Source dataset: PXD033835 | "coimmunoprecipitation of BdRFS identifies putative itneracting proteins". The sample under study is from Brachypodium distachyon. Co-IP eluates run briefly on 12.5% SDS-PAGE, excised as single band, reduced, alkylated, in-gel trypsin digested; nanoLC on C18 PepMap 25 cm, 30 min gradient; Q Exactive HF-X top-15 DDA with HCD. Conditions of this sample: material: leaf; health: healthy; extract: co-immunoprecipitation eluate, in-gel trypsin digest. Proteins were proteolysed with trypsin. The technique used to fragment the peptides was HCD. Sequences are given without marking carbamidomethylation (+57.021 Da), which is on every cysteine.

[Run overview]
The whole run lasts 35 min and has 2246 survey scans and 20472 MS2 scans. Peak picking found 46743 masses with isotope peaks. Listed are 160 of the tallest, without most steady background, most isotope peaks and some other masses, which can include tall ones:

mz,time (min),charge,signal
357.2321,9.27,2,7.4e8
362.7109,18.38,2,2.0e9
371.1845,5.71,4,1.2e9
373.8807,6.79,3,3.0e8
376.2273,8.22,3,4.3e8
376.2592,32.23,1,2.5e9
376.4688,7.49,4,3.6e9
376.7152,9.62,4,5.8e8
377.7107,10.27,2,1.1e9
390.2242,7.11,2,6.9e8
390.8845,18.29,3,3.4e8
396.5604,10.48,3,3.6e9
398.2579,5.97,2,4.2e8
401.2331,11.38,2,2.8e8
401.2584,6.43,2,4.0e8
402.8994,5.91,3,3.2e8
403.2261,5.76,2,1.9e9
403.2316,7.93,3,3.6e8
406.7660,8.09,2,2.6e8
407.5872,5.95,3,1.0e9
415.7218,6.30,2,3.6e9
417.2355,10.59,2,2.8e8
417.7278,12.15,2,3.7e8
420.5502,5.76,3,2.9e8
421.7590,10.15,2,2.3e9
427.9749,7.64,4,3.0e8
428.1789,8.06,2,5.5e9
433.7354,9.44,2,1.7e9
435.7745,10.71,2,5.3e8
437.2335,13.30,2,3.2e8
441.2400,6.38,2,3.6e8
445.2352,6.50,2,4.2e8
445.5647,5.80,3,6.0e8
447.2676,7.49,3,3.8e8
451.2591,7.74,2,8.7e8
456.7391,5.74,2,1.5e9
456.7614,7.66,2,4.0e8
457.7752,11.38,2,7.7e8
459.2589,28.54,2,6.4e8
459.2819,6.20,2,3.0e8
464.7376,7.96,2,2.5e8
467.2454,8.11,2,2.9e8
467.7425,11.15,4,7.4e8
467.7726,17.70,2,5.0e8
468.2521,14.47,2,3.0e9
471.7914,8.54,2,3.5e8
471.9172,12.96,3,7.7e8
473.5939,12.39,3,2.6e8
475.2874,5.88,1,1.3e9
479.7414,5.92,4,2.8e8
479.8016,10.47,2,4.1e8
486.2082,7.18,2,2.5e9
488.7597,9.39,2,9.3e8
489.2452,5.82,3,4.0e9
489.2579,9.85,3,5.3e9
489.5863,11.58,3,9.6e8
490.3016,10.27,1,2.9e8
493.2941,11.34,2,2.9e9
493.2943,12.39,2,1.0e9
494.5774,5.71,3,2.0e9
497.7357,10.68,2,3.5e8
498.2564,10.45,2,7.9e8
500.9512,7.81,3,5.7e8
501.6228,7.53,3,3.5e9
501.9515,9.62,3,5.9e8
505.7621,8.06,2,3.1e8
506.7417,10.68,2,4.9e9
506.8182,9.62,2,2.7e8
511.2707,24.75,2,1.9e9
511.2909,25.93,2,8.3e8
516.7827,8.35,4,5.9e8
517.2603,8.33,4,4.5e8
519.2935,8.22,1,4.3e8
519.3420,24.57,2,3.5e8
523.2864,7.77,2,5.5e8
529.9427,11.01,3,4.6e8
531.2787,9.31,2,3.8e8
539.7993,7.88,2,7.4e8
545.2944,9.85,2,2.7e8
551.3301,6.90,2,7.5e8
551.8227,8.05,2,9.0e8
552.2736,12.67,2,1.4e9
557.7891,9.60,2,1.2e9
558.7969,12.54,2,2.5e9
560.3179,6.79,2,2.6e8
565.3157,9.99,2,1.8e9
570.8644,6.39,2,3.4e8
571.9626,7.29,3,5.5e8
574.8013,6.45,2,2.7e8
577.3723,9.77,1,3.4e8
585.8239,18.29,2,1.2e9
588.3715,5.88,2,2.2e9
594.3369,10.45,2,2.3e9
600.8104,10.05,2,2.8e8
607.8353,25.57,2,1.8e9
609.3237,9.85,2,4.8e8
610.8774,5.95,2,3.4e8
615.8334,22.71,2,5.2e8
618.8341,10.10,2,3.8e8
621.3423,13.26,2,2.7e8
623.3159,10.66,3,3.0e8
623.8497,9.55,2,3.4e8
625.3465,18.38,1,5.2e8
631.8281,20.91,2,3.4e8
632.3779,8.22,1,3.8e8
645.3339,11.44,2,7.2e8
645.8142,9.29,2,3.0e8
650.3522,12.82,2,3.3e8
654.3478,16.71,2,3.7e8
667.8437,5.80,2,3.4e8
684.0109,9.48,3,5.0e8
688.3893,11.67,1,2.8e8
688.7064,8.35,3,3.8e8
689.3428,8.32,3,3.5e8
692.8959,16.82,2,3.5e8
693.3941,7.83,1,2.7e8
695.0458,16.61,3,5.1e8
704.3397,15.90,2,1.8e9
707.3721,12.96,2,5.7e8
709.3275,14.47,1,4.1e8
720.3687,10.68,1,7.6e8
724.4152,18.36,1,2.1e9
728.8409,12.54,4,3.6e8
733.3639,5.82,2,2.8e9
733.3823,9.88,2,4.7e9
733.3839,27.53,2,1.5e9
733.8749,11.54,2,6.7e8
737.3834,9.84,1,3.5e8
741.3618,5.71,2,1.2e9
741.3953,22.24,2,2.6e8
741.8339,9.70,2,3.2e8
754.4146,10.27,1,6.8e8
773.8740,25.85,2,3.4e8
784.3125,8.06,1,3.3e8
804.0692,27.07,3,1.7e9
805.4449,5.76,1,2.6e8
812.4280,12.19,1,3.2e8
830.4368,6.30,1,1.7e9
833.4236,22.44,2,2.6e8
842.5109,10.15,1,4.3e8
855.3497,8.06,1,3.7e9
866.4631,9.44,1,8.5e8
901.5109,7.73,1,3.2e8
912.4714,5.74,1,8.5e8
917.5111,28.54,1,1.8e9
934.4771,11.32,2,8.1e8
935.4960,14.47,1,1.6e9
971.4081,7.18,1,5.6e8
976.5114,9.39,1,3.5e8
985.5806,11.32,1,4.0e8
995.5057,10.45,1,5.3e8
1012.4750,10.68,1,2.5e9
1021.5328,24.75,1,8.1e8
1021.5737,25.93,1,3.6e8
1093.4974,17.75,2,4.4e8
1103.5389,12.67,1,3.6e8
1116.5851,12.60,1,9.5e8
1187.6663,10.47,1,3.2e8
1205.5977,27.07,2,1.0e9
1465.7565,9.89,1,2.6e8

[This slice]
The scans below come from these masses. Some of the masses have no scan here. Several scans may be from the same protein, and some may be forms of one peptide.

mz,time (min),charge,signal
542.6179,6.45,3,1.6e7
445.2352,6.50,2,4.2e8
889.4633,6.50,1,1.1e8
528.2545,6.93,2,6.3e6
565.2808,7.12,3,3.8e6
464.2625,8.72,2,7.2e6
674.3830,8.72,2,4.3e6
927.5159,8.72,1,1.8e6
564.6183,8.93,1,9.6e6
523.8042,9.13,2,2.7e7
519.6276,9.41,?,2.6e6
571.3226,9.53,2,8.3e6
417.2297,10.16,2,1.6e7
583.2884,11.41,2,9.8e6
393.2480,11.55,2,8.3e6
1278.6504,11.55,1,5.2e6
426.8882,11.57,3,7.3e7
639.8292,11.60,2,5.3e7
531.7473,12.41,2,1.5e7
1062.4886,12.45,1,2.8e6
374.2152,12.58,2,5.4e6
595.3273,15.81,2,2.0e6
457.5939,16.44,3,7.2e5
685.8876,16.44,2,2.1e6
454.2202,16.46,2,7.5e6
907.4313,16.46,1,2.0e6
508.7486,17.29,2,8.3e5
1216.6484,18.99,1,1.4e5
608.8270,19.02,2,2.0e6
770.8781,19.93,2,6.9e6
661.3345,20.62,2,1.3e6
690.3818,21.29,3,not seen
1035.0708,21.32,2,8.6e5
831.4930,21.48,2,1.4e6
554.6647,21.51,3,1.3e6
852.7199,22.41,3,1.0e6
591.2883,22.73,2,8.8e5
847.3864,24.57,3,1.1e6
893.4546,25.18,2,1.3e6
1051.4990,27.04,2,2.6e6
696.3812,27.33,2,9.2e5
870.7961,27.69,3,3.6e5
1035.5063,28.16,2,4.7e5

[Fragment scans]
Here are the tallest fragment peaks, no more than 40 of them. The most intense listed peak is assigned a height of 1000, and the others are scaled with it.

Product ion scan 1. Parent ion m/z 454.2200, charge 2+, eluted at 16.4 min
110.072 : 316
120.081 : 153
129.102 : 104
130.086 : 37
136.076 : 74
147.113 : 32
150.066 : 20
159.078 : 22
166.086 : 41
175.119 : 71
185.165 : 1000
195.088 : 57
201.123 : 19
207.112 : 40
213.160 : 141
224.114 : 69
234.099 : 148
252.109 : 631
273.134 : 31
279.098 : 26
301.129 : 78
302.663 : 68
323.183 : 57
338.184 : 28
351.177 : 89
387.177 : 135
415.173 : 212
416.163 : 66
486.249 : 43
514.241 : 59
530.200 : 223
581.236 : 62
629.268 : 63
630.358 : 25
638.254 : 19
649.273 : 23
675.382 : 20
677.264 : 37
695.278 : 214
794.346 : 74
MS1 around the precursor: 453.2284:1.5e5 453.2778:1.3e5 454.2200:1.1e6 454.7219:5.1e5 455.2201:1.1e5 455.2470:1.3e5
Assigned peaks:
y1 +F 166.086
y4 +HYD 581.236
y5 +G 638.254
y6 +G 695.278
y7 +V 794.346
b2 +LV 213.160
y6-H2O 677.264
a2 185.165
internal GH 195.088
internal GGH 252.109
internal HY-CO 273.134
internal YD 279.098
internal HY 301.129
internal VGGH 351.177
internal GGHY 415.173
imm. H 110.072
imm. F 120.081
imm. Y 136.076
Likeliest peptide: LVGGHYDF 99%
Protein: Carbonic anhydrase (LOC100834303, A0A0Q3ISW1)

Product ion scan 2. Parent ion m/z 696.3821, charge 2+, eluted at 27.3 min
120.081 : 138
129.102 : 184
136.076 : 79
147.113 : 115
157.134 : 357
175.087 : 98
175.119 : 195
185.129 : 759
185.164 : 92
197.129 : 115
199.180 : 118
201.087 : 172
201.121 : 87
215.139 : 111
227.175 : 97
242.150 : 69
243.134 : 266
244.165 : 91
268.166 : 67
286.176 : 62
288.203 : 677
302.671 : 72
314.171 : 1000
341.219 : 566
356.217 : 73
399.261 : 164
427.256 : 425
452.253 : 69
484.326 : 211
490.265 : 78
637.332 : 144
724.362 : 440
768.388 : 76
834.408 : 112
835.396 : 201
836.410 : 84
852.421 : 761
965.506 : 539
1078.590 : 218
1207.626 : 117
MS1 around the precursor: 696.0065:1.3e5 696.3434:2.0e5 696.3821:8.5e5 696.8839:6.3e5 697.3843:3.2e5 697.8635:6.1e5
Assigned peaks:
y1 +R 175.119
y2 +L 288.203
y4 +SD 490.265
y5 +F 637.332
y6 +S 724.362
y7 +Q 852.421
y8 +I 965.506
y9 +L 1078.590
y10 +E 1207.626
b2 +LA 185.129
b3 +E 314.171
b4 +L 427.256
y7-H2O 834.408
y7-NH3 835.396
a2 157.134
a3 286.176
a4 399.261
internal LI-CO 199.180
internal AE 201.087
internal EL-CO 215.139
internal LI 227.175
internal IQ 242.150
internal EL 243.134
internal ELI 356.217
imm. F 120.081
Likeliest peptide: LAELIQSFSDLR 99%
Protein: Uncharacterized protein (LOC100836593, A0A0Q3RIE6)

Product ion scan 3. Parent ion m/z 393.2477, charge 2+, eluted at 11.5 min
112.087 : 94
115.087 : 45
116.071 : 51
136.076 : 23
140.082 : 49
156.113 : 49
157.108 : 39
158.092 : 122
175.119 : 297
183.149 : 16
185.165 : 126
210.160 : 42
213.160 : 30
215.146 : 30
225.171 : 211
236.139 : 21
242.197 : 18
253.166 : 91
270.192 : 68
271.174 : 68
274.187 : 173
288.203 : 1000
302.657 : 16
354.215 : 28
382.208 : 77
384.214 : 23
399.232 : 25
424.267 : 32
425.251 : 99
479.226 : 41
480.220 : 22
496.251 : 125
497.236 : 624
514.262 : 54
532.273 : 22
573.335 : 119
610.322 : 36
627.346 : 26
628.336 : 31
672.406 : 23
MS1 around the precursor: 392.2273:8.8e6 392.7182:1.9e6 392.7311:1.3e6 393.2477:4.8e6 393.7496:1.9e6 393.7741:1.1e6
Assigned peaks:
y1 +R 175.119
y2 +V 274.187
y5 +AID 573.335
y6 +V 672.406
b2 +IV 213.160
y1-H2O 157.108
y1-NH3 158.092
a2 185.165
imm. R-NH3 112.087
Likeliest peptide: IVAIDVR 80%; LVGDLIR 15%
Protein: Small ribosomal subunit protein bS16c (rps16, B3TNB5), if the peptide is right

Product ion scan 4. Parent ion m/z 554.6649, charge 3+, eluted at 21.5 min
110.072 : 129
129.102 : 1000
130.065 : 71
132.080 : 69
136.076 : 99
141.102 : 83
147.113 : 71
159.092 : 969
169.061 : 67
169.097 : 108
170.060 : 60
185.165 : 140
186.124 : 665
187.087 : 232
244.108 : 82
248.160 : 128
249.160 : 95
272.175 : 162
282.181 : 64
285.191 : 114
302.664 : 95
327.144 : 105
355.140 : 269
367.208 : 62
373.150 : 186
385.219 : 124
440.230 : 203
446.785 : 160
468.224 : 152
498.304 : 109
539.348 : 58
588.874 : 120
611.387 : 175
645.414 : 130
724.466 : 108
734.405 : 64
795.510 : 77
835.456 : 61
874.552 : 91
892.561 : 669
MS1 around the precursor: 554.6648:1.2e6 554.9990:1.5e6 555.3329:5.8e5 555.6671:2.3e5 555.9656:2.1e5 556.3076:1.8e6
Assigned peaks:
y1 +K 147.113
y2 +T 248.160
y3 +H 385.219
y4 +L 498.304
y5 +L 611.387
y6 +I 724.466
y7 +A 795.510
y8 +P 892.561
y8 2+ 446.785
y10 2+ +GK 539.348
y11 2+ +V 588.874
y12 2+ +I 645.414
b3 +EGW 373.150
y1-H2O 129.102
y3-H2O 367.208
y8-H2O 874.552
b2-H2O 169.061
b3-H2O 355.140
b4-H2O 468.224
internal PA-CO 141.102
internal PA 169.097
internal GK 186.124
internal GW 244.108
internal PAI 282.181
internal VGK 285.191
imm. H 110.072
imm. W 159.092
Likeliest peptide: EGWIVGKPAILLHTK 99%
Protein: Photosystem II stability/assembly factor (LOC100843413, A0A0Q3H0S0)

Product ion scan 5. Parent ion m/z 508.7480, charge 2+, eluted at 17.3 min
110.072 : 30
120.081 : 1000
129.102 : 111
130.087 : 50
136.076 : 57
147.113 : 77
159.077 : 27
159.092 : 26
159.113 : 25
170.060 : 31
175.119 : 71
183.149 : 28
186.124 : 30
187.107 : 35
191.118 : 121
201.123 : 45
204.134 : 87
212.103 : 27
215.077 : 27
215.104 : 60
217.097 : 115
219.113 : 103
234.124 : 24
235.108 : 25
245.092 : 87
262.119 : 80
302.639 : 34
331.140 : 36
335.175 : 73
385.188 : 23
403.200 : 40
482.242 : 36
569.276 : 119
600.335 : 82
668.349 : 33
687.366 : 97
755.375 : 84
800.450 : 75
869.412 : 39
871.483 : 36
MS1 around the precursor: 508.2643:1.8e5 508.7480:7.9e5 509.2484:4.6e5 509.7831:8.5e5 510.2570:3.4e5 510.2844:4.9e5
Assigned peaks:
y1 +K 147.113
y2 +G 204.134
y3 +M 335.175
y4 +F 482.242
y5 +S 569.276
y6 +V 668.349
y7 +S 755.375
y8 +N 869.412
b2 +FN 262.119
y1-H2O 129.102
y1-NH3 130.087
y2-H2O 186.124
y2-NH3 187.107
b2-NH3 245.092
b3-H2O 331.140
a2 234.124
internal SF-H2O 217.097
internal SF 235.108
imm. F 120.081
Likeliest peptide: FNSVSFMGK 99%
Protein: Photosystem II stability/assembly factor (LOC100843413, A0A0Q3H0S0)

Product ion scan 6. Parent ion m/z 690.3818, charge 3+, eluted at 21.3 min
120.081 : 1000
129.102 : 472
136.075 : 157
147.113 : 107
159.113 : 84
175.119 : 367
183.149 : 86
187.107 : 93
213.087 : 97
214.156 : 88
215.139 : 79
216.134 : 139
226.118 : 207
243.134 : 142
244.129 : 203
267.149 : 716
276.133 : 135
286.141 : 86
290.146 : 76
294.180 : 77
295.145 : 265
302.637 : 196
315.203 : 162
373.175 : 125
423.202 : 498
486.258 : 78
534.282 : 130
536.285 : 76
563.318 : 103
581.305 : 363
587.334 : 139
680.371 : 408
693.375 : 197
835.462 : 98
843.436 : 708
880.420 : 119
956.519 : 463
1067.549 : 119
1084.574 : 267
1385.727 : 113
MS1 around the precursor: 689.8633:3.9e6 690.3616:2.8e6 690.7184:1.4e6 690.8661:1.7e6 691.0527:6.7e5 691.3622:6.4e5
Assigned peaks:
y1 +K 147.113
y2 +F 294.180
y5 +PAT 563.318
y8 +SGK 835.462
y11 2+ +PIQ 587.334
y13 +PD 1385.727
y13 2+ 693.375
b2 +VS 187.107
b3 +G 244.129
y1-H2O 129.102
b3-H2O 226.118
a2 159.113
a3 216.134
internal GVE 286.141
imm. F 120.081
Likeliest peptide: VSGVEIVPDPIQSGKPATFK 90%
Protein: MD-2-related lipid-recognition domain-containing protein (LOC100838414, I1H3M4)

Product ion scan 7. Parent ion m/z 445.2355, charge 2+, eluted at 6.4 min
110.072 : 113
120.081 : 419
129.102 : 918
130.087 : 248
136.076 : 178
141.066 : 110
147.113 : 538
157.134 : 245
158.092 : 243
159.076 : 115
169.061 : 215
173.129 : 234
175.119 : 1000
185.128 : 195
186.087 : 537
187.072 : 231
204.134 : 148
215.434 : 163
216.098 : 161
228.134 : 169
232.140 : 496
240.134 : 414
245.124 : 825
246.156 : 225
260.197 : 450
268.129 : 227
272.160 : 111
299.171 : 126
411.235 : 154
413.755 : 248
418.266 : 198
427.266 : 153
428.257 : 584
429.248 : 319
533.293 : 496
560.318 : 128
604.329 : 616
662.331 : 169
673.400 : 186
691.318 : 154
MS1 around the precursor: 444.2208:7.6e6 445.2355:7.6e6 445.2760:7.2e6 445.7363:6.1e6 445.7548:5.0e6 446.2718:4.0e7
Assigned peaks:
y1 +K 147.113
y2 +L 260.197
y4 +GT 418.266
y5 +N[+0.9840] 533.293
y6 +A 604.329
b2 +EG 187.072
y1-H2O 129.102
y1-NH3 130.087
b2-H2O 169.061
b3-H2O 268.129
a2 159.076
internal GVA 228.134
internal GTL 272.160
Likeliest peptide: EGVAN[+0.9840]GTLK 99%
Protein: Carbonic anhydrase (LOC100834303, A0A0Q3ISW1)

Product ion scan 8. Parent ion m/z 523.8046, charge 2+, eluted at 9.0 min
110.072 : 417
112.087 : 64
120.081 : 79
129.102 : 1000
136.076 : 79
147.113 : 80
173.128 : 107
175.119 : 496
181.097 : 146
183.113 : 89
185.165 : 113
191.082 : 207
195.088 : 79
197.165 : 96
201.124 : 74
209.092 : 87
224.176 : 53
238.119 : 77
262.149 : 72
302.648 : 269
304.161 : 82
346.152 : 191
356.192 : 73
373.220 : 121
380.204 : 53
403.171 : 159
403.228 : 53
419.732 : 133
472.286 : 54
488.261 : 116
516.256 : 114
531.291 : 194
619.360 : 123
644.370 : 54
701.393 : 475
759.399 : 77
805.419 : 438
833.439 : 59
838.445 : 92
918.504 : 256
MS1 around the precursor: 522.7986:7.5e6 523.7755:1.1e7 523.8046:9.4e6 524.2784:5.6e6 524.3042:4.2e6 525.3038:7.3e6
Assigned peaks:
y1 +R 175.119
y3 +PT 373.220
y4 +V 472.286
y5 +F 619.360
y7 +GE 805.419
y8 +L 918.504
y3-NH3 356.192
b2-H2O 224.176
imm. R-NH3 112.087
imm. F 120.081
Likeliest peptide: KLGEFVPTR 99%
Protein: Small ribosomal subunit protein uS19c (rps19, B3TN90)

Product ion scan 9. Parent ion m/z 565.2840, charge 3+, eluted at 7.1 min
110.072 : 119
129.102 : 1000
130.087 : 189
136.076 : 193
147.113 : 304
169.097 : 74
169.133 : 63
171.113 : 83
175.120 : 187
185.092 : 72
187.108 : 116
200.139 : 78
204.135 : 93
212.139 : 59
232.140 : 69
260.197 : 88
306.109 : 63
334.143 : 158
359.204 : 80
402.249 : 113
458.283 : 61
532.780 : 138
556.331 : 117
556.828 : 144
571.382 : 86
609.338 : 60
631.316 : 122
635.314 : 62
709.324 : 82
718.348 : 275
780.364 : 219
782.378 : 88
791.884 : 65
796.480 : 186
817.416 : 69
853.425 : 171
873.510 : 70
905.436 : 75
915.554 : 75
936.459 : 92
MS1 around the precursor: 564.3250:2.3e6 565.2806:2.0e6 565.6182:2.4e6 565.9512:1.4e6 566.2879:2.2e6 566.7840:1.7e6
Assigned peaks:
y1 +R 175.120
y4 +VGA 402.249
y7 +GGD 631.316
y8 +S 718.348
y9 +V 817.416
b8 709.324
b9 +A 780.364
imm. H 110.072
Likeliest peptide: AAGSHAVDAPVSGGDVGAR 90%
Protein: 6-phosphogluconate dehydrogenase NADP-binding domain-containing protein (BRADI_2g16396v3, A0A0Q3G2T4)
Probably co-isolated: KM[+15.9949]AFFEPSR, charge 2, m/z 564.78; its peaks: y3 359.204, y5 635.314, y6 782.378, y7 853.425

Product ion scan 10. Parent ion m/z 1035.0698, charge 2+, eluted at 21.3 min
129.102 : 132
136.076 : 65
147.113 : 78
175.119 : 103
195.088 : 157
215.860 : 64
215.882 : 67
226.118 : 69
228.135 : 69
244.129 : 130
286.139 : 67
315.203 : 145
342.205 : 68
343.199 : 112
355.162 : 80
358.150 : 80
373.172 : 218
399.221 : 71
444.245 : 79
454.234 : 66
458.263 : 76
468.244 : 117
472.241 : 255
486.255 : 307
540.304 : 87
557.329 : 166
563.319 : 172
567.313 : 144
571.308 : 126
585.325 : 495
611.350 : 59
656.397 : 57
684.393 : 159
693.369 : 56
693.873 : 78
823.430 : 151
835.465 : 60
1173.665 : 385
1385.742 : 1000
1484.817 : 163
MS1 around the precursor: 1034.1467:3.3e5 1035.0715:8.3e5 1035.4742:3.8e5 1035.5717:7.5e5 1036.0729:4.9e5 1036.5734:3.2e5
The same neutral mass as scan 6, in a different charge state and at about the same time. Shared peaks include that scan's b3, y1, y5, y8, y13 and y13 2+.
Assigned peaks:
y1 +K 147.113
y5 563.319
y8 +SGK 835.465
y11 +PIQ 1173.665
y13 +PD 1385.742
y13 2+ 693.369
y14 +V 1484.817
b3 +VSG 244.129
b4 +V 343.199
b5 +E 472.241
b6 +I 585.325
b7 +V 684.393
y1-H2O 129.102
b3-H2O 226.118
b5-H2O 454.234
b6-H2O 567.313
a4 315.203
a5 444.245
a6 557.329
a7 656.397
internal GVE 286.139
internal VEI 342.205
internal SGVE 373.172
internal PIQSGK 611.350
y13 2+ iso1 693.873
Likeliest peptide: VSGVEIVPDPIQSGKPATFK 90%
Protein: MD-2-related lipid-recognition domain-containing protein (LOC100838414, I1H3M4)

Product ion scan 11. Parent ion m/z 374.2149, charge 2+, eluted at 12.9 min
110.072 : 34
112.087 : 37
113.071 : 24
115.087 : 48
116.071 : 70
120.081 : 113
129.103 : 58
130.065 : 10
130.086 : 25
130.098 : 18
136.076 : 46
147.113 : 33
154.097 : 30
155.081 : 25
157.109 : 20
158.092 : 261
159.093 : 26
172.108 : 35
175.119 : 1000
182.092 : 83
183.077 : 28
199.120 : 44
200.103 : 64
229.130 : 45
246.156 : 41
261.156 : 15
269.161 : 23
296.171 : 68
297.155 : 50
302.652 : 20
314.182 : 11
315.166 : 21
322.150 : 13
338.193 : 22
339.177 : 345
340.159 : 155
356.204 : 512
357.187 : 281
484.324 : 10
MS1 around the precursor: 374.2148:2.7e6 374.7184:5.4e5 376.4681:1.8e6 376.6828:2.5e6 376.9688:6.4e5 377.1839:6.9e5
Assigned peaks: no ion series assigned
Likeliest peptide: unassigned

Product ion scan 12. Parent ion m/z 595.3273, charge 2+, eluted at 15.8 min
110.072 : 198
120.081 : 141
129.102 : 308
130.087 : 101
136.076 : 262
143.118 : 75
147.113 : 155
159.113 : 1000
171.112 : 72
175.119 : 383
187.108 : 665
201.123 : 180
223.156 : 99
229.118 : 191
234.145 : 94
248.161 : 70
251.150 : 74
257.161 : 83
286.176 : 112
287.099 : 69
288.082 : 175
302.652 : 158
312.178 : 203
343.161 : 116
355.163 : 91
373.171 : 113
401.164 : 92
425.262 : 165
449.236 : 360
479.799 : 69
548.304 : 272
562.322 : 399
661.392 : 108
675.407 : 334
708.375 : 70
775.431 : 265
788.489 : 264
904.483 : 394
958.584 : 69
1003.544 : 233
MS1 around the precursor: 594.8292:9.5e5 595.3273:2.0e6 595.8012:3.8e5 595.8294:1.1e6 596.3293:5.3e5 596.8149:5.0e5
Assigned peaks:
y1 +K 147.113
y2 +T 248.161
y4 +SN 449.236
y5 +V 548.304
y6 +L 661.392
y7 +N 775.431
y9 +VE 1003.544
b2 +SV 187.108
b3 +V 286.176
y1-H2O 129.102
y1-NH3 130.087
a2 159.113
internal VE-CO 201.123
internal VE 229.118
internal VEN 343.161
Likeliest peptide: SVVENLVSNTK 99%
Protein: PspA/IM30 family protein (BRADI_1g18320v3, A0A0Q3JRP8)

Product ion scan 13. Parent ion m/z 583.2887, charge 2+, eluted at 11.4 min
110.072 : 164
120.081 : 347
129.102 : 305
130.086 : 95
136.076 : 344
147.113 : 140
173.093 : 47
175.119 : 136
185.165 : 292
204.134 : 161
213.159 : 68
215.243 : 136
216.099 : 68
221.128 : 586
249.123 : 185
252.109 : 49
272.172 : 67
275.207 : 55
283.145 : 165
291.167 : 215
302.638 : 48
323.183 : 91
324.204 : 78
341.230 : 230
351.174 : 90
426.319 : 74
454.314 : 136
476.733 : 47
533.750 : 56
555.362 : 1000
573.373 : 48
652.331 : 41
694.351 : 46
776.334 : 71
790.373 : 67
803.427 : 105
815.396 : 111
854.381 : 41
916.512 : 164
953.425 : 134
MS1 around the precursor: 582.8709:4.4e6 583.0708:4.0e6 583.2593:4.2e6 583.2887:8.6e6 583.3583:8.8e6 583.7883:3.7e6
Assigned peaks:
y1 +K 147.113
y2 +G 204.134
y3 +S 291.167
y6 +DFV 652.331
y7 +Y 815.396
y8 2+ +H 476.733
y10 2+ +GG 533.750
b4 351.174
b7 +YDF 776.334
y1-NH3 130.086
a2 129.102
a4 323.183
internal GGH 252.109
imm. H 110.072
imm. F 120.081
imm. Y 136.076
Likeliest peptide: VGGHYDFVSGK 99%
Protein: Carbonic anhydrase (LOC100834303, A0A0Q3ISW1)

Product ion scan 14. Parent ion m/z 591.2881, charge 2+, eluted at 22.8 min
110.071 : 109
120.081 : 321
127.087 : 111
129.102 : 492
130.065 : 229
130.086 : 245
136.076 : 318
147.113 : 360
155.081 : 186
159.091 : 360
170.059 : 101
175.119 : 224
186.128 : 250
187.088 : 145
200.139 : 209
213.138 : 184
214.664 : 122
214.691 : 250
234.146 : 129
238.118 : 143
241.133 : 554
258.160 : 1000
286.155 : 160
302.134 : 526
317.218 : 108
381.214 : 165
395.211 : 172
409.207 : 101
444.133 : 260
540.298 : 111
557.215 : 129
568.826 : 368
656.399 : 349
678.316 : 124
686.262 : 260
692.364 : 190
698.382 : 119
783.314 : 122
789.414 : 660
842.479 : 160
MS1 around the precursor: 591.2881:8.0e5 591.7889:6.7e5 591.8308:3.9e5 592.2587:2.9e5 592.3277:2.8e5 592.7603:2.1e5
Assigned peaks: no ion series assigned
Likeliest peptide: not identified

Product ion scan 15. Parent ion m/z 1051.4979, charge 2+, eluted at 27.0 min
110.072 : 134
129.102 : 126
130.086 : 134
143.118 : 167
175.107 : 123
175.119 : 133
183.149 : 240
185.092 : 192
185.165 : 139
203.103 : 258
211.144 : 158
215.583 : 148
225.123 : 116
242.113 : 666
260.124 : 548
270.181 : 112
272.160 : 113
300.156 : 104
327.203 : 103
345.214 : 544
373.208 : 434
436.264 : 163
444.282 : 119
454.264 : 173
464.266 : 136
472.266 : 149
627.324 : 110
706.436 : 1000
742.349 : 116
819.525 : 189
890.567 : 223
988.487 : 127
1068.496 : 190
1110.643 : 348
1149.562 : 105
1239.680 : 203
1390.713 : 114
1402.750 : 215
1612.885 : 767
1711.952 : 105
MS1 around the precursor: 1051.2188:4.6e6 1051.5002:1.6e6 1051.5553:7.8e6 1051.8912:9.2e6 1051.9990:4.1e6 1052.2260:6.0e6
Assigned peaks: no ion series assigned
Likeliest peptide: unknown

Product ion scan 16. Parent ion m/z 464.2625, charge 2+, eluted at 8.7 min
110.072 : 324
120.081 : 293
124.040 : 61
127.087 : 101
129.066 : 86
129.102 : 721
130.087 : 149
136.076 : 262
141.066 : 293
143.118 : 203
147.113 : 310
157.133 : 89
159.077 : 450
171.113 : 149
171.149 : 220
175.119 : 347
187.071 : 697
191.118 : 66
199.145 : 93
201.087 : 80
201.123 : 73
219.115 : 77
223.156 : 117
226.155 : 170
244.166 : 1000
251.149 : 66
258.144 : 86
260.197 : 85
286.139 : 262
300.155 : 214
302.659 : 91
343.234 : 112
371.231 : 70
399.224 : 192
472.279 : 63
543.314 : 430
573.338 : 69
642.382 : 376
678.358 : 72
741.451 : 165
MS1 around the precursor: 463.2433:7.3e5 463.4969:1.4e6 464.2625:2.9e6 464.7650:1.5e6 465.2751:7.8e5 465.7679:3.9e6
Assigned peaks:
y1 +K 147.113
y2 +P 244.166
y3 +V 343.234
y4 +E 472.279
y5 +A 543.314
y6 +V 642.382
y7 +V 741.451
y7 2+ 371.231
b2 +GE 187.071
b3 +V 286.139
y1-H2O 129.102
y1-NH3 130.087
y2-H2O 226.155
a2 159.077
a3 258.144
internal VA-CO 143.118
internal VA 171.113
internal VV-CO 171.149
internal VV 199.145
internal AE 201.087
internal VAE 300.155
internal EVVA 399.224
Likeliest peptide: GEVVAEVPK 99%
Protein: SET domain-containing protein (LOC100823096, I1IQ17)

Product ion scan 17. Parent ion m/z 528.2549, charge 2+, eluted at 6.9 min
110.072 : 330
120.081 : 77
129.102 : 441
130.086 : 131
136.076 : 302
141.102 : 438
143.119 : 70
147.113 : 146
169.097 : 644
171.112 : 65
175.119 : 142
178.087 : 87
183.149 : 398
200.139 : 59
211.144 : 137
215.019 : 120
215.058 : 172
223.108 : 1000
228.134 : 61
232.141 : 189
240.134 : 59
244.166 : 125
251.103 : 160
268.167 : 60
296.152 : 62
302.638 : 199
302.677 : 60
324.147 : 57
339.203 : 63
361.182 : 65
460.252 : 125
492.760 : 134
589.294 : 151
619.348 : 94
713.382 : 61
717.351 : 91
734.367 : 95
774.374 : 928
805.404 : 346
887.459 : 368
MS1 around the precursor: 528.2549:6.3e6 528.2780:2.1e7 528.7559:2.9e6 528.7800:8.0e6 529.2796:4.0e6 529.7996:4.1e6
Assigned peaks:
y1 +K 147.113
y6 619.348
y7 +D 734.367
y8 +A 805.404
b2 +SY 251.103
y1-H2O 129.102
y1-NH3 130.086
y7-NH3 717.351
a2 223.108
imm. Y 136.076
Likeliest peptide: SYADNASSLK 90%
Protein: PspA/IM30 family protein (BRADI_1g18320v3, A0A0Q3JRP8)

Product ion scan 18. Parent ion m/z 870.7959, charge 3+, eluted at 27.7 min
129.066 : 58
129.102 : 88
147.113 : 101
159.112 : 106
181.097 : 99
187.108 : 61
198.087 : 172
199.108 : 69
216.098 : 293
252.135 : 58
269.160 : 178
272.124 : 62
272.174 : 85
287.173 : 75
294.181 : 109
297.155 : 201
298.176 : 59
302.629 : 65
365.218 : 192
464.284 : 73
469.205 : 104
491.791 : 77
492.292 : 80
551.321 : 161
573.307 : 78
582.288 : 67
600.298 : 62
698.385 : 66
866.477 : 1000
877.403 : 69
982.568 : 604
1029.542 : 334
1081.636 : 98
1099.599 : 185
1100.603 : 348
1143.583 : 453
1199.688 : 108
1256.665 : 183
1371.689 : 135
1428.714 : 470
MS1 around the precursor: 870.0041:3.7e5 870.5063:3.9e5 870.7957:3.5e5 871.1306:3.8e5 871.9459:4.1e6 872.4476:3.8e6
Assigned peaks:
y10 982.568
y10 2+ 491.791
y11 +V 1081.636
a2 272.174
y10 2+ iso1 492.292
Likeliest peptide: WISSQGADTGAASPTVVPEGLGLVAAR 60%; anything else 40%
Protein: SET domain-containing protein (LOC100823096, I1IQ17), if the peptide is right

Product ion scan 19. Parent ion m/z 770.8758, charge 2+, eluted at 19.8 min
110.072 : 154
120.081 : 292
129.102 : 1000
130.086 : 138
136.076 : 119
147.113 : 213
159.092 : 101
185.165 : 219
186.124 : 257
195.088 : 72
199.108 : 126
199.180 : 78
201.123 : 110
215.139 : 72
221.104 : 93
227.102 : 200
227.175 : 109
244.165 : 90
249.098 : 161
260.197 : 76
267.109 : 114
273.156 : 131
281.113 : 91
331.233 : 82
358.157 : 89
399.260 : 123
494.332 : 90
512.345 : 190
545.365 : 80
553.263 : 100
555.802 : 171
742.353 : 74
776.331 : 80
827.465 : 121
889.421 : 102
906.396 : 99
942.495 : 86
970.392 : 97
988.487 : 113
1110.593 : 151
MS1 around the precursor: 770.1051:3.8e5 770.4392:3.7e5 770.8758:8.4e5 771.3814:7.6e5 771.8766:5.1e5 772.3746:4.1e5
Assigned peaks:
y2 +FD 281.113
y5 +SGK 553.263
b7 742.353
b8 +F 889.421
b9 +V 988.487
a2 185.165
internal SGK 273.156
imm. H 110.072
imm. F 120.081
imm. Y 136.076
Likeliest peptide: LVGGHYDFVSGKFD 70%; anything else 30%
Protein: Carbonic anhydrase (LOC100834303, A0A0Q3ISW1), if the peptide is right

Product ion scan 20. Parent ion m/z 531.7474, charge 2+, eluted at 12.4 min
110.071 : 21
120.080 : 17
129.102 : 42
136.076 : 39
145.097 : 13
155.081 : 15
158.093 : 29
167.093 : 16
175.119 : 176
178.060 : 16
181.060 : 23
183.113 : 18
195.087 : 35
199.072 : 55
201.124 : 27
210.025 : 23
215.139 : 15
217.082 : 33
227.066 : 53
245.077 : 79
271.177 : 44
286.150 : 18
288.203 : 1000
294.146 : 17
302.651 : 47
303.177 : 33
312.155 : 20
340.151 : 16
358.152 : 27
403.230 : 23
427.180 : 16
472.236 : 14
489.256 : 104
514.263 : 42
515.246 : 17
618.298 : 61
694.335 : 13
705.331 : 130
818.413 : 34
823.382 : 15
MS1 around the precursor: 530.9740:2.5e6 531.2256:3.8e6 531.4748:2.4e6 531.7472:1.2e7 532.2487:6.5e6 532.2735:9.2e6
Assigned peaks:
y1 +R 175.119
y2 +Q 303.177
y3 +W 489.256
y4 +E 618.298
y5 +S 705.331
y6 +L 818.413
b2 +ED 245.077
y1-NH3 158.093
y2-NH3 286.150
b2-H2O 227.066
b3-H2O 340.151
b4-H2O 427.180
a2 217.082
Likeliest peptide: EDLSEWQR 99%
Protein: Photosystem II stability/assembly factor (LOC100843413, A0A0Q3H0S0)

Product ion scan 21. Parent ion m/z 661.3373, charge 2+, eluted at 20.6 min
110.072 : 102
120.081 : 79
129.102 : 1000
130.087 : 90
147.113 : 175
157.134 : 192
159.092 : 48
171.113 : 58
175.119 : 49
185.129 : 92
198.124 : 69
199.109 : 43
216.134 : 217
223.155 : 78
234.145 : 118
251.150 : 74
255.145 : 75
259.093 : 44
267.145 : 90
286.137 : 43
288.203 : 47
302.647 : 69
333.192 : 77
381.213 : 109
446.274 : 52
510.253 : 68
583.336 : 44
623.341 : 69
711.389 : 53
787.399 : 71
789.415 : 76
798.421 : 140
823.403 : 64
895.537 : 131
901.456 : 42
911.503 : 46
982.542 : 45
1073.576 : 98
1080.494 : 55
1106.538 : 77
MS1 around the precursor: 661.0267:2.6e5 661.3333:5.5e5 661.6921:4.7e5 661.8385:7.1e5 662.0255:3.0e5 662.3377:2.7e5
Assigned peaks:
y1 +K 147.113
y2 +W 333.192
y9 1080.494
y1-H2O 129.102
y1-NH3 130.087
imm. F 120.081
imm. W 159.092
Likeliest peptide: IKLEDAGFDWK 65%; anything else 35%
Protein: Aldehyde dehydrogenase domain-containing protein (LOC100831540, A0A2K2D971), if the peptide is right

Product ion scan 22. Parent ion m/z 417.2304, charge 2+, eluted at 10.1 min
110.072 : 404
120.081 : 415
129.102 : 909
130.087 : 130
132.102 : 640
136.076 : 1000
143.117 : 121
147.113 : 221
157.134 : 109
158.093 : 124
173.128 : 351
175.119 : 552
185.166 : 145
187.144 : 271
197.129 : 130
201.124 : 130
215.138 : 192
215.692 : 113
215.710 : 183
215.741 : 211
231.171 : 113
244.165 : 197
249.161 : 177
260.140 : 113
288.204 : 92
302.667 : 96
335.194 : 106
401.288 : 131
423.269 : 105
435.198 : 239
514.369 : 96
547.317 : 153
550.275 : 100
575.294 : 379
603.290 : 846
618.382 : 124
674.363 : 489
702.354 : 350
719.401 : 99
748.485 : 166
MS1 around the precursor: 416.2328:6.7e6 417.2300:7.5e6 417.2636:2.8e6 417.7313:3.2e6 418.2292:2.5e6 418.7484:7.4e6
Assigned peaks:
y1 +L 132.102
y2 +V 231.171
b3 +YRD 435.198
b5 +PA 603.290
b6 +V 702.354
a5 575.294
a6 674.363
imm. Y 136.076
Likeliest peptide: YRDPAVL 70%; anything else 30%
Protein: NADP-dependent oxidoreductase domain-containing protein (LOC100829984, I1GQB2), if the peptide is right

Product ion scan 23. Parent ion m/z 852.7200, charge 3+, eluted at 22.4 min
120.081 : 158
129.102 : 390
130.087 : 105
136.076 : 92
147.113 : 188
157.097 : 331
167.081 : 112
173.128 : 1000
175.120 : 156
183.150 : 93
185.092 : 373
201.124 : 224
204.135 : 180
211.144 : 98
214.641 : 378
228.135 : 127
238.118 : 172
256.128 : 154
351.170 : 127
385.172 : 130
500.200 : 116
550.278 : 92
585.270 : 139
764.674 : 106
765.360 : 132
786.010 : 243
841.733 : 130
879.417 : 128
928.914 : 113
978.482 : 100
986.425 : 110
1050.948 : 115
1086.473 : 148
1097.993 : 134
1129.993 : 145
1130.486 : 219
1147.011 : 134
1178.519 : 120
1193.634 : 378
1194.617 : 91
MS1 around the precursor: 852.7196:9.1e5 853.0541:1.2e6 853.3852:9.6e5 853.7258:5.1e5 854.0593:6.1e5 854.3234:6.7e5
Assigned peaks:
y1 +K 147.113
y2 +G 204.135
y3 +M[+15.9949] 351.170
y5 +SF 585.270
y15 2+ 928.914
y17 2+ +ED 1050.948
y18 2+ +A 1086.473
y19 2+ +S 1129.993
y20 2+ +P 1178.519
y20 3+ 786.010
b2 +SI 201.124
y1-H2O 129.102
y1-NH3 130.087
y19-CH4SO 2+ 1097.993
a2 173.128
internal PSA-H2O 238.118
internal PSA 256.128
internal PSAE 385.172
internal PSAED 500.200
imm. F 120.081
imm. Y 136.076
y19 2+ iso1 1130.486
Likeliest peptide: SIPSAEDEDFNYRFNSVSFM[+15.9949]GK 90%
Protein: Photosystem II stability/assembly factor (LOC100843413, A0A0Q3H0S0)

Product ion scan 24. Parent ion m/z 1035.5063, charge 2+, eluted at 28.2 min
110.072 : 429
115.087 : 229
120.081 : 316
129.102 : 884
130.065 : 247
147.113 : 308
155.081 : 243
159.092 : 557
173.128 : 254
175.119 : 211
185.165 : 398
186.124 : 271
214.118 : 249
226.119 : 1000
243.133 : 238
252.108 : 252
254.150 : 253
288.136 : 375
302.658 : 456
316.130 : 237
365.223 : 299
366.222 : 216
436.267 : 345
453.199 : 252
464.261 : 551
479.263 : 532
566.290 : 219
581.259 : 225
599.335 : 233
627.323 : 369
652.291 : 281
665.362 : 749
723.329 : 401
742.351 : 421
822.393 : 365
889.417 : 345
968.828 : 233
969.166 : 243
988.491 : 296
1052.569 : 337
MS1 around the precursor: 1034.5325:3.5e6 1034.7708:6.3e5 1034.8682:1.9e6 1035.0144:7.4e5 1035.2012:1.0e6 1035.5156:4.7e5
Assigned peaks:
b5 464.261
b6 +Y 627.323
b7 +D 742.351
b8 +F 889.417
b9 +V 988.491
y2-H2O 243.133
a2 185.165
a5 436.267
internal VGG 214.118
internal GGH 252.108
imm. H 110.072
imm. F 120.081
imm. W 159.092
Likeliest peptide: LVGGHYDFVSGKFDTWEL 90%
Protein: Carbonic anhydrase (LOC100834303, A0A0Q3ISW1)

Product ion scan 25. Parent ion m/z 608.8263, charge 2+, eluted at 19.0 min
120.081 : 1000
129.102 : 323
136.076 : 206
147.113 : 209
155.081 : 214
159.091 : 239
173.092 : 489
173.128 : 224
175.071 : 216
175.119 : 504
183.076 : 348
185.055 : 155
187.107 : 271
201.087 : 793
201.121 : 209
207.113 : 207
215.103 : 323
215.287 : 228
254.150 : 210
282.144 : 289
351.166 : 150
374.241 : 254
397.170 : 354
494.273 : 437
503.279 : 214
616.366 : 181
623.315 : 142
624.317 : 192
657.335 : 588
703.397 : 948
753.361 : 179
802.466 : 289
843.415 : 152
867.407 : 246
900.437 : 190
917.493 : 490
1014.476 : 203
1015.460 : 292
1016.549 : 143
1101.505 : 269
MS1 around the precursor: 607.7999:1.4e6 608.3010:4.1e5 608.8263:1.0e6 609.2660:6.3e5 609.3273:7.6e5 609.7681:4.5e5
Assigned peaks:
y1 +K 147.113
y3 +NL 374.241
y4 +E 503.279
y5 +L 616.366
y6 +S 703.397
y7 +V 802.466
y8 +N[+0.9840] 917.493
b2 +EA 201.087
b8 843.415
y1-H2O 129.102
b2-H2O 183.076
b3-H2O 282.144
b4-H2O 397.170
a2 173.092
internal VS 187.107
internal VN[+0.9840] 215.103
Likeliest peptide: EAVN[+0.9840]VSLENLK 99%
Protein: Carbonic anhydrase (LOC100834303, A0A0Q3ISW1)

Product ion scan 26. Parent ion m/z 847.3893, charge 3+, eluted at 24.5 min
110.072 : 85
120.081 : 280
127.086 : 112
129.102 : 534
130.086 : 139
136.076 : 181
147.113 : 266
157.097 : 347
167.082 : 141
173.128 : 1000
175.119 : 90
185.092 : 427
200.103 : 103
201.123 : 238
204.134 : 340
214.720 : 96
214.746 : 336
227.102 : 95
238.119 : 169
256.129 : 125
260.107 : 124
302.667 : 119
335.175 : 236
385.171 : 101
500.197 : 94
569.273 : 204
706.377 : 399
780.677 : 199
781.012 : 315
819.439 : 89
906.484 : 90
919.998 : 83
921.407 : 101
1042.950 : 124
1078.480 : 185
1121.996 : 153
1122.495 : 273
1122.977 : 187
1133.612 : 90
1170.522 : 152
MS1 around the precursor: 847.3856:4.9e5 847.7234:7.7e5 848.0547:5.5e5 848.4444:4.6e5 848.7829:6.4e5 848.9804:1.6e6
Compared with scan 23, this peptide measures about 15.99 Da lighter. Shared peaks include that scan's b2, y1 and y2. Moved by the same mass, divided by the ion's charge: that scan's y3 to 335.175, y5 to 569.273, y17 2+ to 1042.950, y18 2+ to 1078.480, y19 2+ to 1121.996.
Assigned peaks:
y1 +K 147.113
y2 +G 204.134
y3 +M 335.175
y5 +SF 569.273
y17 2+ 1042.950
y18 2+ +A 1078.480
y19 2+ +S 1121.996
y20 2+ +P 1170.522
y20 3+ 780.677
b2 +SI 201.123
y1-H2O 129.102
y1-NH3 130.086
a2 173.128
internal PS-CO 157.097
internal PS-H2O 167.082
internal PS 185.092
internal PSA-H2O 238.119
internal PSA 256.129
internal PSAE 385.171
internal PSAED 500.197
imm. F 120.081
imm. Y 136.076
y20 3+ iso1 781.012
y19 2+ iso1 1122.495
Likeliest peptide: SIPSAEDEDFNYRFNSVSFMGK 90%
Protein: Photosystem II stability/assembly factor (LOC100843413, A0A0Q3H0S0)

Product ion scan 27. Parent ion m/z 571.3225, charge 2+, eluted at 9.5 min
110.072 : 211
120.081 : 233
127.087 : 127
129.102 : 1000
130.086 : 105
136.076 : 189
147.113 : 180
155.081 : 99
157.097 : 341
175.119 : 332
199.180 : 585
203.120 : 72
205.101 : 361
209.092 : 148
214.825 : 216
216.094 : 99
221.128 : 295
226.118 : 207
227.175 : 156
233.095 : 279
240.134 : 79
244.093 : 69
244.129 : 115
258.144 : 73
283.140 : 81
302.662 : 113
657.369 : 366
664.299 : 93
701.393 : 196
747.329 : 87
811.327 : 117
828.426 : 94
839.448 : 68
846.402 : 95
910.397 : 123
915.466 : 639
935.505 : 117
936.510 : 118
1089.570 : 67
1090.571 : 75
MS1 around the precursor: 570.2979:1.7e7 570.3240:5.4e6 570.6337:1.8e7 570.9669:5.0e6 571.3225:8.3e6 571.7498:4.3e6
Assigned peaks:
y1 +R 175.119
y6 657.369
y8 +GN 828.426
y9 +S 915.466
b2 +LI 227.175
a2 199.180
internal ISG-H2O 240.134
internal ISG 258.144
Likeliest peptide: LISGNPSLGQR 99%
Protein: Probable histone-arginine methyltransferase CARM1 (LOC100836224, I1GR99)

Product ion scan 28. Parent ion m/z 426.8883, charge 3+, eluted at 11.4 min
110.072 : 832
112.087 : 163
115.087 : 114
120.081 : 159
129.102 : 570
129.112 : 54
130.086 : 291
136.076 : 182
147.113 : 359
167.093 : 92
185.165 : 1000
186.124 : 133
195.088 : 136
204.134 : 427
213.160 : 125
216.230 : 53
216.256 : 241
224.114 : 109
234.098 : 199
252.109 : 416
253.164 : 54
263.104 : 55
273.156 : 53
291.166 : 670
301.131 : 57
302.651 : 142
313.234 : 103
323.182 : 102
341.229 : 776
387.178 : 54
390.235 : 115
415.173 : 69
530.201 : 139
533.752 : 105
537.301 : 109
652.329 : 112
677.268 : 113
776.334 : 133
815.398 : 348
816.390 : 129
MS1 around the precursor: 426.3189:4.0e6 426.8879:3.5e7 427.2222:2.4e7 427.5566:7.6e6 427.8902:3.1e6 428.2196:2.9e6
Compared with scan 13, the neutral mass is about 113.08 Da heavier. Recurring here: that scan's y1, y2, y3, y6, y7 and y10 2+.
Assigned peaks:
y1 +K 147.113
y2 +G 204.134
y3 +S 291.166
y4 +V 390.235
y5 +F 537.301
y6 +D 652.329
y7 +Y 815.398
y10 2+ +GGH 533.752
b2 +LV 213.160
y1-H2O 129.102
y1-NH3 130.086
y2-H2O 186.124
y3-H2O 273.156
a2 185.165
internal GH-CO 167.093
internal GH 195.088
internal GGH 252.109
internal DF 263.104
internal HY 301.131
internal GGHY 415.173
imm. H 110.072
imm. F 120.081
imm. Y 136.076
Likeliest peptide: LVGGHYDFVSGK 99%
Protein: Carbonic anhydrase (LOC100834303, A0A0Q3ISW1)

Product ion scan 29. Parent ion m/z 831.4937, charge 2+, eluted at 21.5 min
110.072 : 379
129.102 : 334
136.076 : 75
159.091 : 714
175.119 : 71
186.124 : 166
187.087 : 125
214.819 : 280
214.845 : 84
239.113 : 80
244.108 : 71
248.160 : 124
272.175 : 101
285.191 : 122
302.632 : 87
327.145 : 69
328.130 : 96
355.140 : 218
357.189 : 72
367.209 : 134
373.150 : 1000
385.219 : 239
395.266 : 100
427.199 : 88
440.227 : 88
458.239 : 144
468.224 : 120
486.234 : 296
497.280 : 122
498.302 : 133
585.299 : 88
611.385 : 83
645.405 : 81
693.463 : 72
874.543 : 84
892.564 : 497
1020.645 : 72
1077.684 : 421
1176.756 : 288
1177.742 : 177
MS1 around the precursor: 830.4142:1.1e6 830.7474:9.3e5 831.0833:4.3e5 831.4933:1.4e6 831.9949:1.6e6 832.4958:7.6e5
The same neutral mass as scan 4, in a different charge state and at about the same time. Recurring here: that scan's b3, y2, y3, y4, y5 and y8.
Assigned peaks:
y2 +TK 248.160
y3 +H 385.219
y4 +L 498.302
y5 +L 611.385
y8 +PAI 892.564
y9 +K 1020.645
y10 +G 1077.684
y11 +V 1176.756
b3 +EGW 373.150
b4 +I 486.234
b5 +V 585.299
y1-H2O 129.102
y3-H2O 367.209
y8-H2O 874.543
b3-H2O 355.140
b4-H2O 468.224
a4 458.239
internal GK 186.124
internal HT 239.113
internal GW 244.108
internal VGK 285.191
internal GWI 357.189
internal PAIL 395.266
internal PAILLH 645.405
imm. H 110.072
imm. W 159.091
Likeliest peptide: EGWIVGKPAILLHTK 99%
Protein: Photosystem II stability/assembly factor (LOC100843413, A0A0Q3H0S0)

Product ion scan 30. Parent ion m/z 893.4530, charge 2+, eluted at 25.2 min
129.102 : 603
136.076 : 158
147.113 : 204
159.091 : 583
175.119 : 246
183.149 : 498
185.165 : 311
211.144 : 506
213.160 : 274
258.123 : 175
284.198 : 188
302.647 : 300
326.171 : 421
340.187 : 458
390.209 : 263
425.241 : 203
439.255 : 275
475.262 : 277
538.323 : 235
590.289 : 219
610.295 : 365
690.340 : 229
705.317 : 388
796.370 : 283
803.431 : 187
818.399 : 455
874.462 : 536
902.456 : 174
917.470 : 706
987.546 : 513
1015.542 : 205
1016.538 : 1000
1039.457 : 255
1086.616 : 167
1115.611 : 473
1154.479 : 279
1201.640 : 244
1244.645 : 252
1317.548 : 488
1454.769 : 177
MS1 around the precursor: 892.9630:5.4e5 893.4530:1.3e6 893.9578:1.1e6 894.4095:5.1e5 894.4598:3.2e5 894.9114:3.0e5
Assigned peaks: no ion series assigned
Likeliest peptide: no peptide assigned
Some peaks fit a peptide that may have been co-isolated: VIAWYDNEWGYSQR, charge 2, m/z 893.91; its peaks: y1 175.119, b2 213.160, b3 284.198, y3 390.209, y5 610.295, y6 796.370, y8 1039.457, y9 1154.479, y10 1317.548

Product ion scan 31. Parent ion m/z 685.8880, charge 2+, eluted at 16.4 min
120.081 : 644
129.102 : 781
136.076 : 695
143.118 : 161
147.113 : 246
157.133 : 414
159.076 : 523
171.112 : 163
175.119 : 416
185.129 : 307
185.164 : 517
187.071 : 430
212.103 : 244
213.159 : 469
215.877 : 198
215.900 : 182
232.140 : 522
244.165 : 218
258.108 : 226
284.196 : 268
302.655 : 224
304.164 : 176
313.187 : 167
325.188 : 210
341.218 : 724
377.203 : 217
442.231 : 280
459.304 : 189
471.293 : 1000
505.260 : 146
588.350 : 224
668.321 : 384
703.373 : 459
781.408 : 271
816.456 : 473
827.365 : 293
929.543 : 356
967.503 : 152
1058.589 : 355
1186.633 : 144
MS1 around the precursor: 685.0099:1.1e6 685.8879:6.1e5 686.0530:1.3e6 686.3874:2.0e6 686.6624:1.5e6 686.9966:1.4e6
Assigned peaks:
y1 +R 175.119
y4 +GKV 459.304
y5 +E 588.350
y6 +D 703.373
y7 +I 816.456
y8 +L 929.543
y9 +E 1058.589
y10 +Q 1186.633
b2 +AL 185.129
b3 +Q 313.187
b4 +E 442.231
a2 157.133
Likeliest peptide: ALQELIDEGKVR 99%
Protein: NADP-dependent oxidoreductase domain-containing protein (LOC100829984, I1GQB2)
Probably co-isolated: DAIDTKNQAESVIYQTEK, charge 3, m/z 685.01; its peaks: y1 147.113, b2 187.071, y3 377.203, y4 505.260, y5 668.321, y6 781.408

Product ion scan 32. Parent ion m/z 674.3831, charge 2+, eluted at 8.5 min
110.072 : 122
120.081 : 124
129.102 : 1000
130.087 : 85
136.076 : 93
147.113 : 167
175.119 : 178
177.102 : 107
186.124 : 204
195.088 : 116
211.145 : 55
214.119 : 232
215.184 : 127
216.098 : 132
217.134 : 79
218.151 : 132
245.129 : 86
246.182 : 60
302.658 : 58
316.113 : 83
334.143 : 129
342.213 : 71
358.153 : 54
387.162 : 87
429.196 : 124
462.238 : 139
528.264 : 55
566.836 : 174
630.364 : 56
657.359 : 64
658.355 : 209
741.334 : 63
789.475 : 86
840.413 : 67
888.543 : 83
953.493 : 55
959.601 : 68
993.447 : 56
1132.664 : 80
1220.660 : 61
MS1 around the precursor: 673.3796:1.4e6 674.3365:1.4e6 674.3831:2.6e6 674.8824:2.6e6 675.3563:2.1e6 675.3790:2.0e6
Assigned peaks:
y1 +K 147.113
y2 +A 218.151
y7 789.475
y8 +V 888.543
y10 +PF 1132.664
y10 2+ 566.836
b2 +TN 216.098
y1-H2O 129.102
y1-NH3 130.087
imm. H 110.072
imm. F 120.081
Likeliest peptide: TNPFVAHHLLAK 90%
Protein: Small ribosomal subunit protein uS19c (rps19, B3TN90)

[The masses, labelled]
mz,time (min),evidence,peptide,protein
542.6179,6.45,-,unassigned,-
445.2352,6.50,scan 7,EGVAN[+0.9840]GTLK,Carbonic anhydrase (A0A0Q3ISW1)
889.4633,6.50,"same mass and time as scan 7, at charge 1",EGVAN[+0.9840]GTLK,Carbonic anhydrase (A0A0Q3ISW1)
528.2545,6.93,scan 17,SYADNASSLK,PspA/IM30 family protein (A0A0Q3JRP8)
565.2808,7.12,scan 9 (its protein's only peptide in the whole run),AAGSHAVDAPVSGGDVGAR,6-phosphogluconate dehydrogenase NADP-binding domain-containing protein (A0A0Q3G2T4) (rests on one peptide)
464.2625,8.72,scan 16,GEVVAEVPK,SET domain-containing protein (I1IQ17)
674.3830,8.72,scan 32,TNPFVAHHLLAK,rps19
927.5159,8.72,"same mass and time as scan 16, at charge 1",GEVVAEVPK,SET domain-containing protein (I1IQ17)
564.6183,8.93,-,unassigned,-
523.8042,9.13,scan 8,KLGEFVPTR,rps19
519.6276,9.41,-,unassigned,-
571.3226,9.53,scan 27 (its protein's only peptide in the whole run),LISGNPSLGQR,Probable histone-arginine methyltransferase CARM1 (I1GR99) (rests on one peptide)
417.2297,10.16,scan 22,YRDPAVL (uncertain),"NADP-dependent oxidoreductase domain-containing protein (I1GQB2), if the peptide is right"
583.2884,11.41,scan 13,VGGHYDFVSGK,Carbonic anhydrase (A0A0Q3ISW1)
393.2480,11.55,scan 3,IVAIDVR (uncertain),"rps16, if the peptide is right"
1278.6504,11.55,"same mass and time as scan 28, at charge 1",LVGGHYDFVSGK,Carbonic anhydrase (A0A0Q3ISW1)
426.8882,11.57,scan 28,LVGGHYDFVSGK,Carbonic anhydrase (A0A0Q3ISW1)
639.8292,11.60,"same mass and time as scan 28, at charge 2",LVGGHYDFVSGK,Carbonic anhydrase (A0A0Q3ISW1)
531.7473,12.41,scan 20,EDLSEWQR,Photosystem II stability/assembly factor (A0A0Q3H0S0)
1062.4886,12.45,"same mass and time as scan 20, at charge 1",EDLSEWQR,Photosystem II stability/assembly factor (A0A0Q3H0S0)
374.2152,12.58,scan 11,unassigned,-
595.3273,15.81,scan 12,SVVENLVSNTK,PspA/IM30 family protein (A0A0Q3JRP8)
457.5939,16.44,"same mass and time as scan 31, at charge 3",ALQELIDEGKVR,NADP-dependent oxidoreductase domain-containing protein (I1GQB2)
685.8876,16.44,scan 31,ALQELIDEGKVR,NADP-dependent oxidoreductase domain-containing protein (I1GQB2)
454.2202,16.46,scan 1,LVGGHYDF,Carbonic anhydrase (A0A0Q3ISW1)
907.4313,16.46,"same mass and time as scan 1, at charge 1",LVGGHYDF,Carbonic anhydrase (A0A0Q3ISW1)
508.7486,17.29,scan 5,FNSVSFMGK,Photosystem II stability/assembly factor (A0A0Q3H0S0)
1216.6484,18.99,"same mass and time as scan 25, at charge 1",EAVN[+0.9840]VSLENLK,Carbonic anhydrase (A0A0Q3ISW1)
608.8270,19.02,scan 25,EAVN[+0.9840]VSLENLK,Carbonic anhydrase (A0A0Q3ISW1)
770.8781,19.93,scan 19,LVGGHYDFVSGKFD (uncertain),"Carbonic anhydrase (A0A0Q3ISW1), if the peptide is right"
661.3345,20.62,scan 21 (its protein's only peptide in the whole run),IKLEDAGFDWK (uncertain),"Aldehyde dehydrogenase domain-containing protein (A0A2K2D971), if the peptide is right (rests on one peptide)"
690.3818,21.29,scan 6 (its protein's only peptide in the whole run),VSGVEIVPDPIQSGKPATFK,MD-2-related lipid-recognition domain-containing protein (I1H3M4) (rests on one peptide)
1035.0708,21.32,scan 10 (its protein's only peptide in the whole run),VSGVEIVPDPIQSGKPATFK,MD-2-related lipid-recognition domain-containing protein (I1H3M4) (rests on one peptide)
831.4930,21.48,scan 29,EGWIVGKPAILLHTK,Photosystem II stability/assembly factor (A0A0Q3H0S0)
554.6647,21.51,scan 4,EGWIVGKPAILLHTK,Photosystem II stability/assembly factor (A0A0Q3H0S0)
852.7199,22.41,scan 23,SIPSAEDEDFNYRFNSVSFM[+15.9949]GK,Photosystem II stability/assembly factor (A0A0Q3H0S0)
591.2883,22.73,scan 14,unassigned,-
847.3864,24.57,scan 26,SIPSAEDEDFNYRFNSVSFMGK,Photosystem II stability/assembly factor (A0A0Q3H0S0)
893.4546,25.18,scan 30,unassigned,-
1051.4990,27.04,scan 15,unassigned,-
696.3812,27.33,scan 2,LAELIQSFSDLR,Uncharacterized protein (A0A0Q3RIE6)
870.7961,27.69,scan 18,WISSQGADTGAASPTVVPEGLGLVAAR (uncertain),"SET domain-containing protein (I1IQ17), if the peptide is right"
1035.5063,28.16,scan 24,LVGGHYDFVSGKFDTWEL,Carbonic anhydrase (A0A0Q3ISW1)

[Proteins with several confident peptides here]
- Scans 1, 7, 13, 24, 25 and 28: 6 peptides of Carbonic anhydrase (LOC100834303, A0A0Q3ISW1). These scans cover residues 214-224 and 231-257 of its 257 residues. Scan 19 may belong here too.
- Scans 4, 5, 20, 23, 26 and 29: 4 peptides of Photosystem II stability/assembly factor (LOC100843413, A0A0Q3H0S0). These scans cover residues 66-73 and 120-156 of its 389 residues.
- Scans 8 and 32: 2 peptides of Small ribosomal subunit protein uS19c (rps19, B3TN90). These scans cover residues 6-17 and 69-77 of its 93 residues.
- Scans 12 and 17: 2 peptides of PspA/IM30 family protein (BRADI_1g18320v3, A0A0Q3JRP8). These scans cover residues 116-125 and 133-143 of its 270 residues.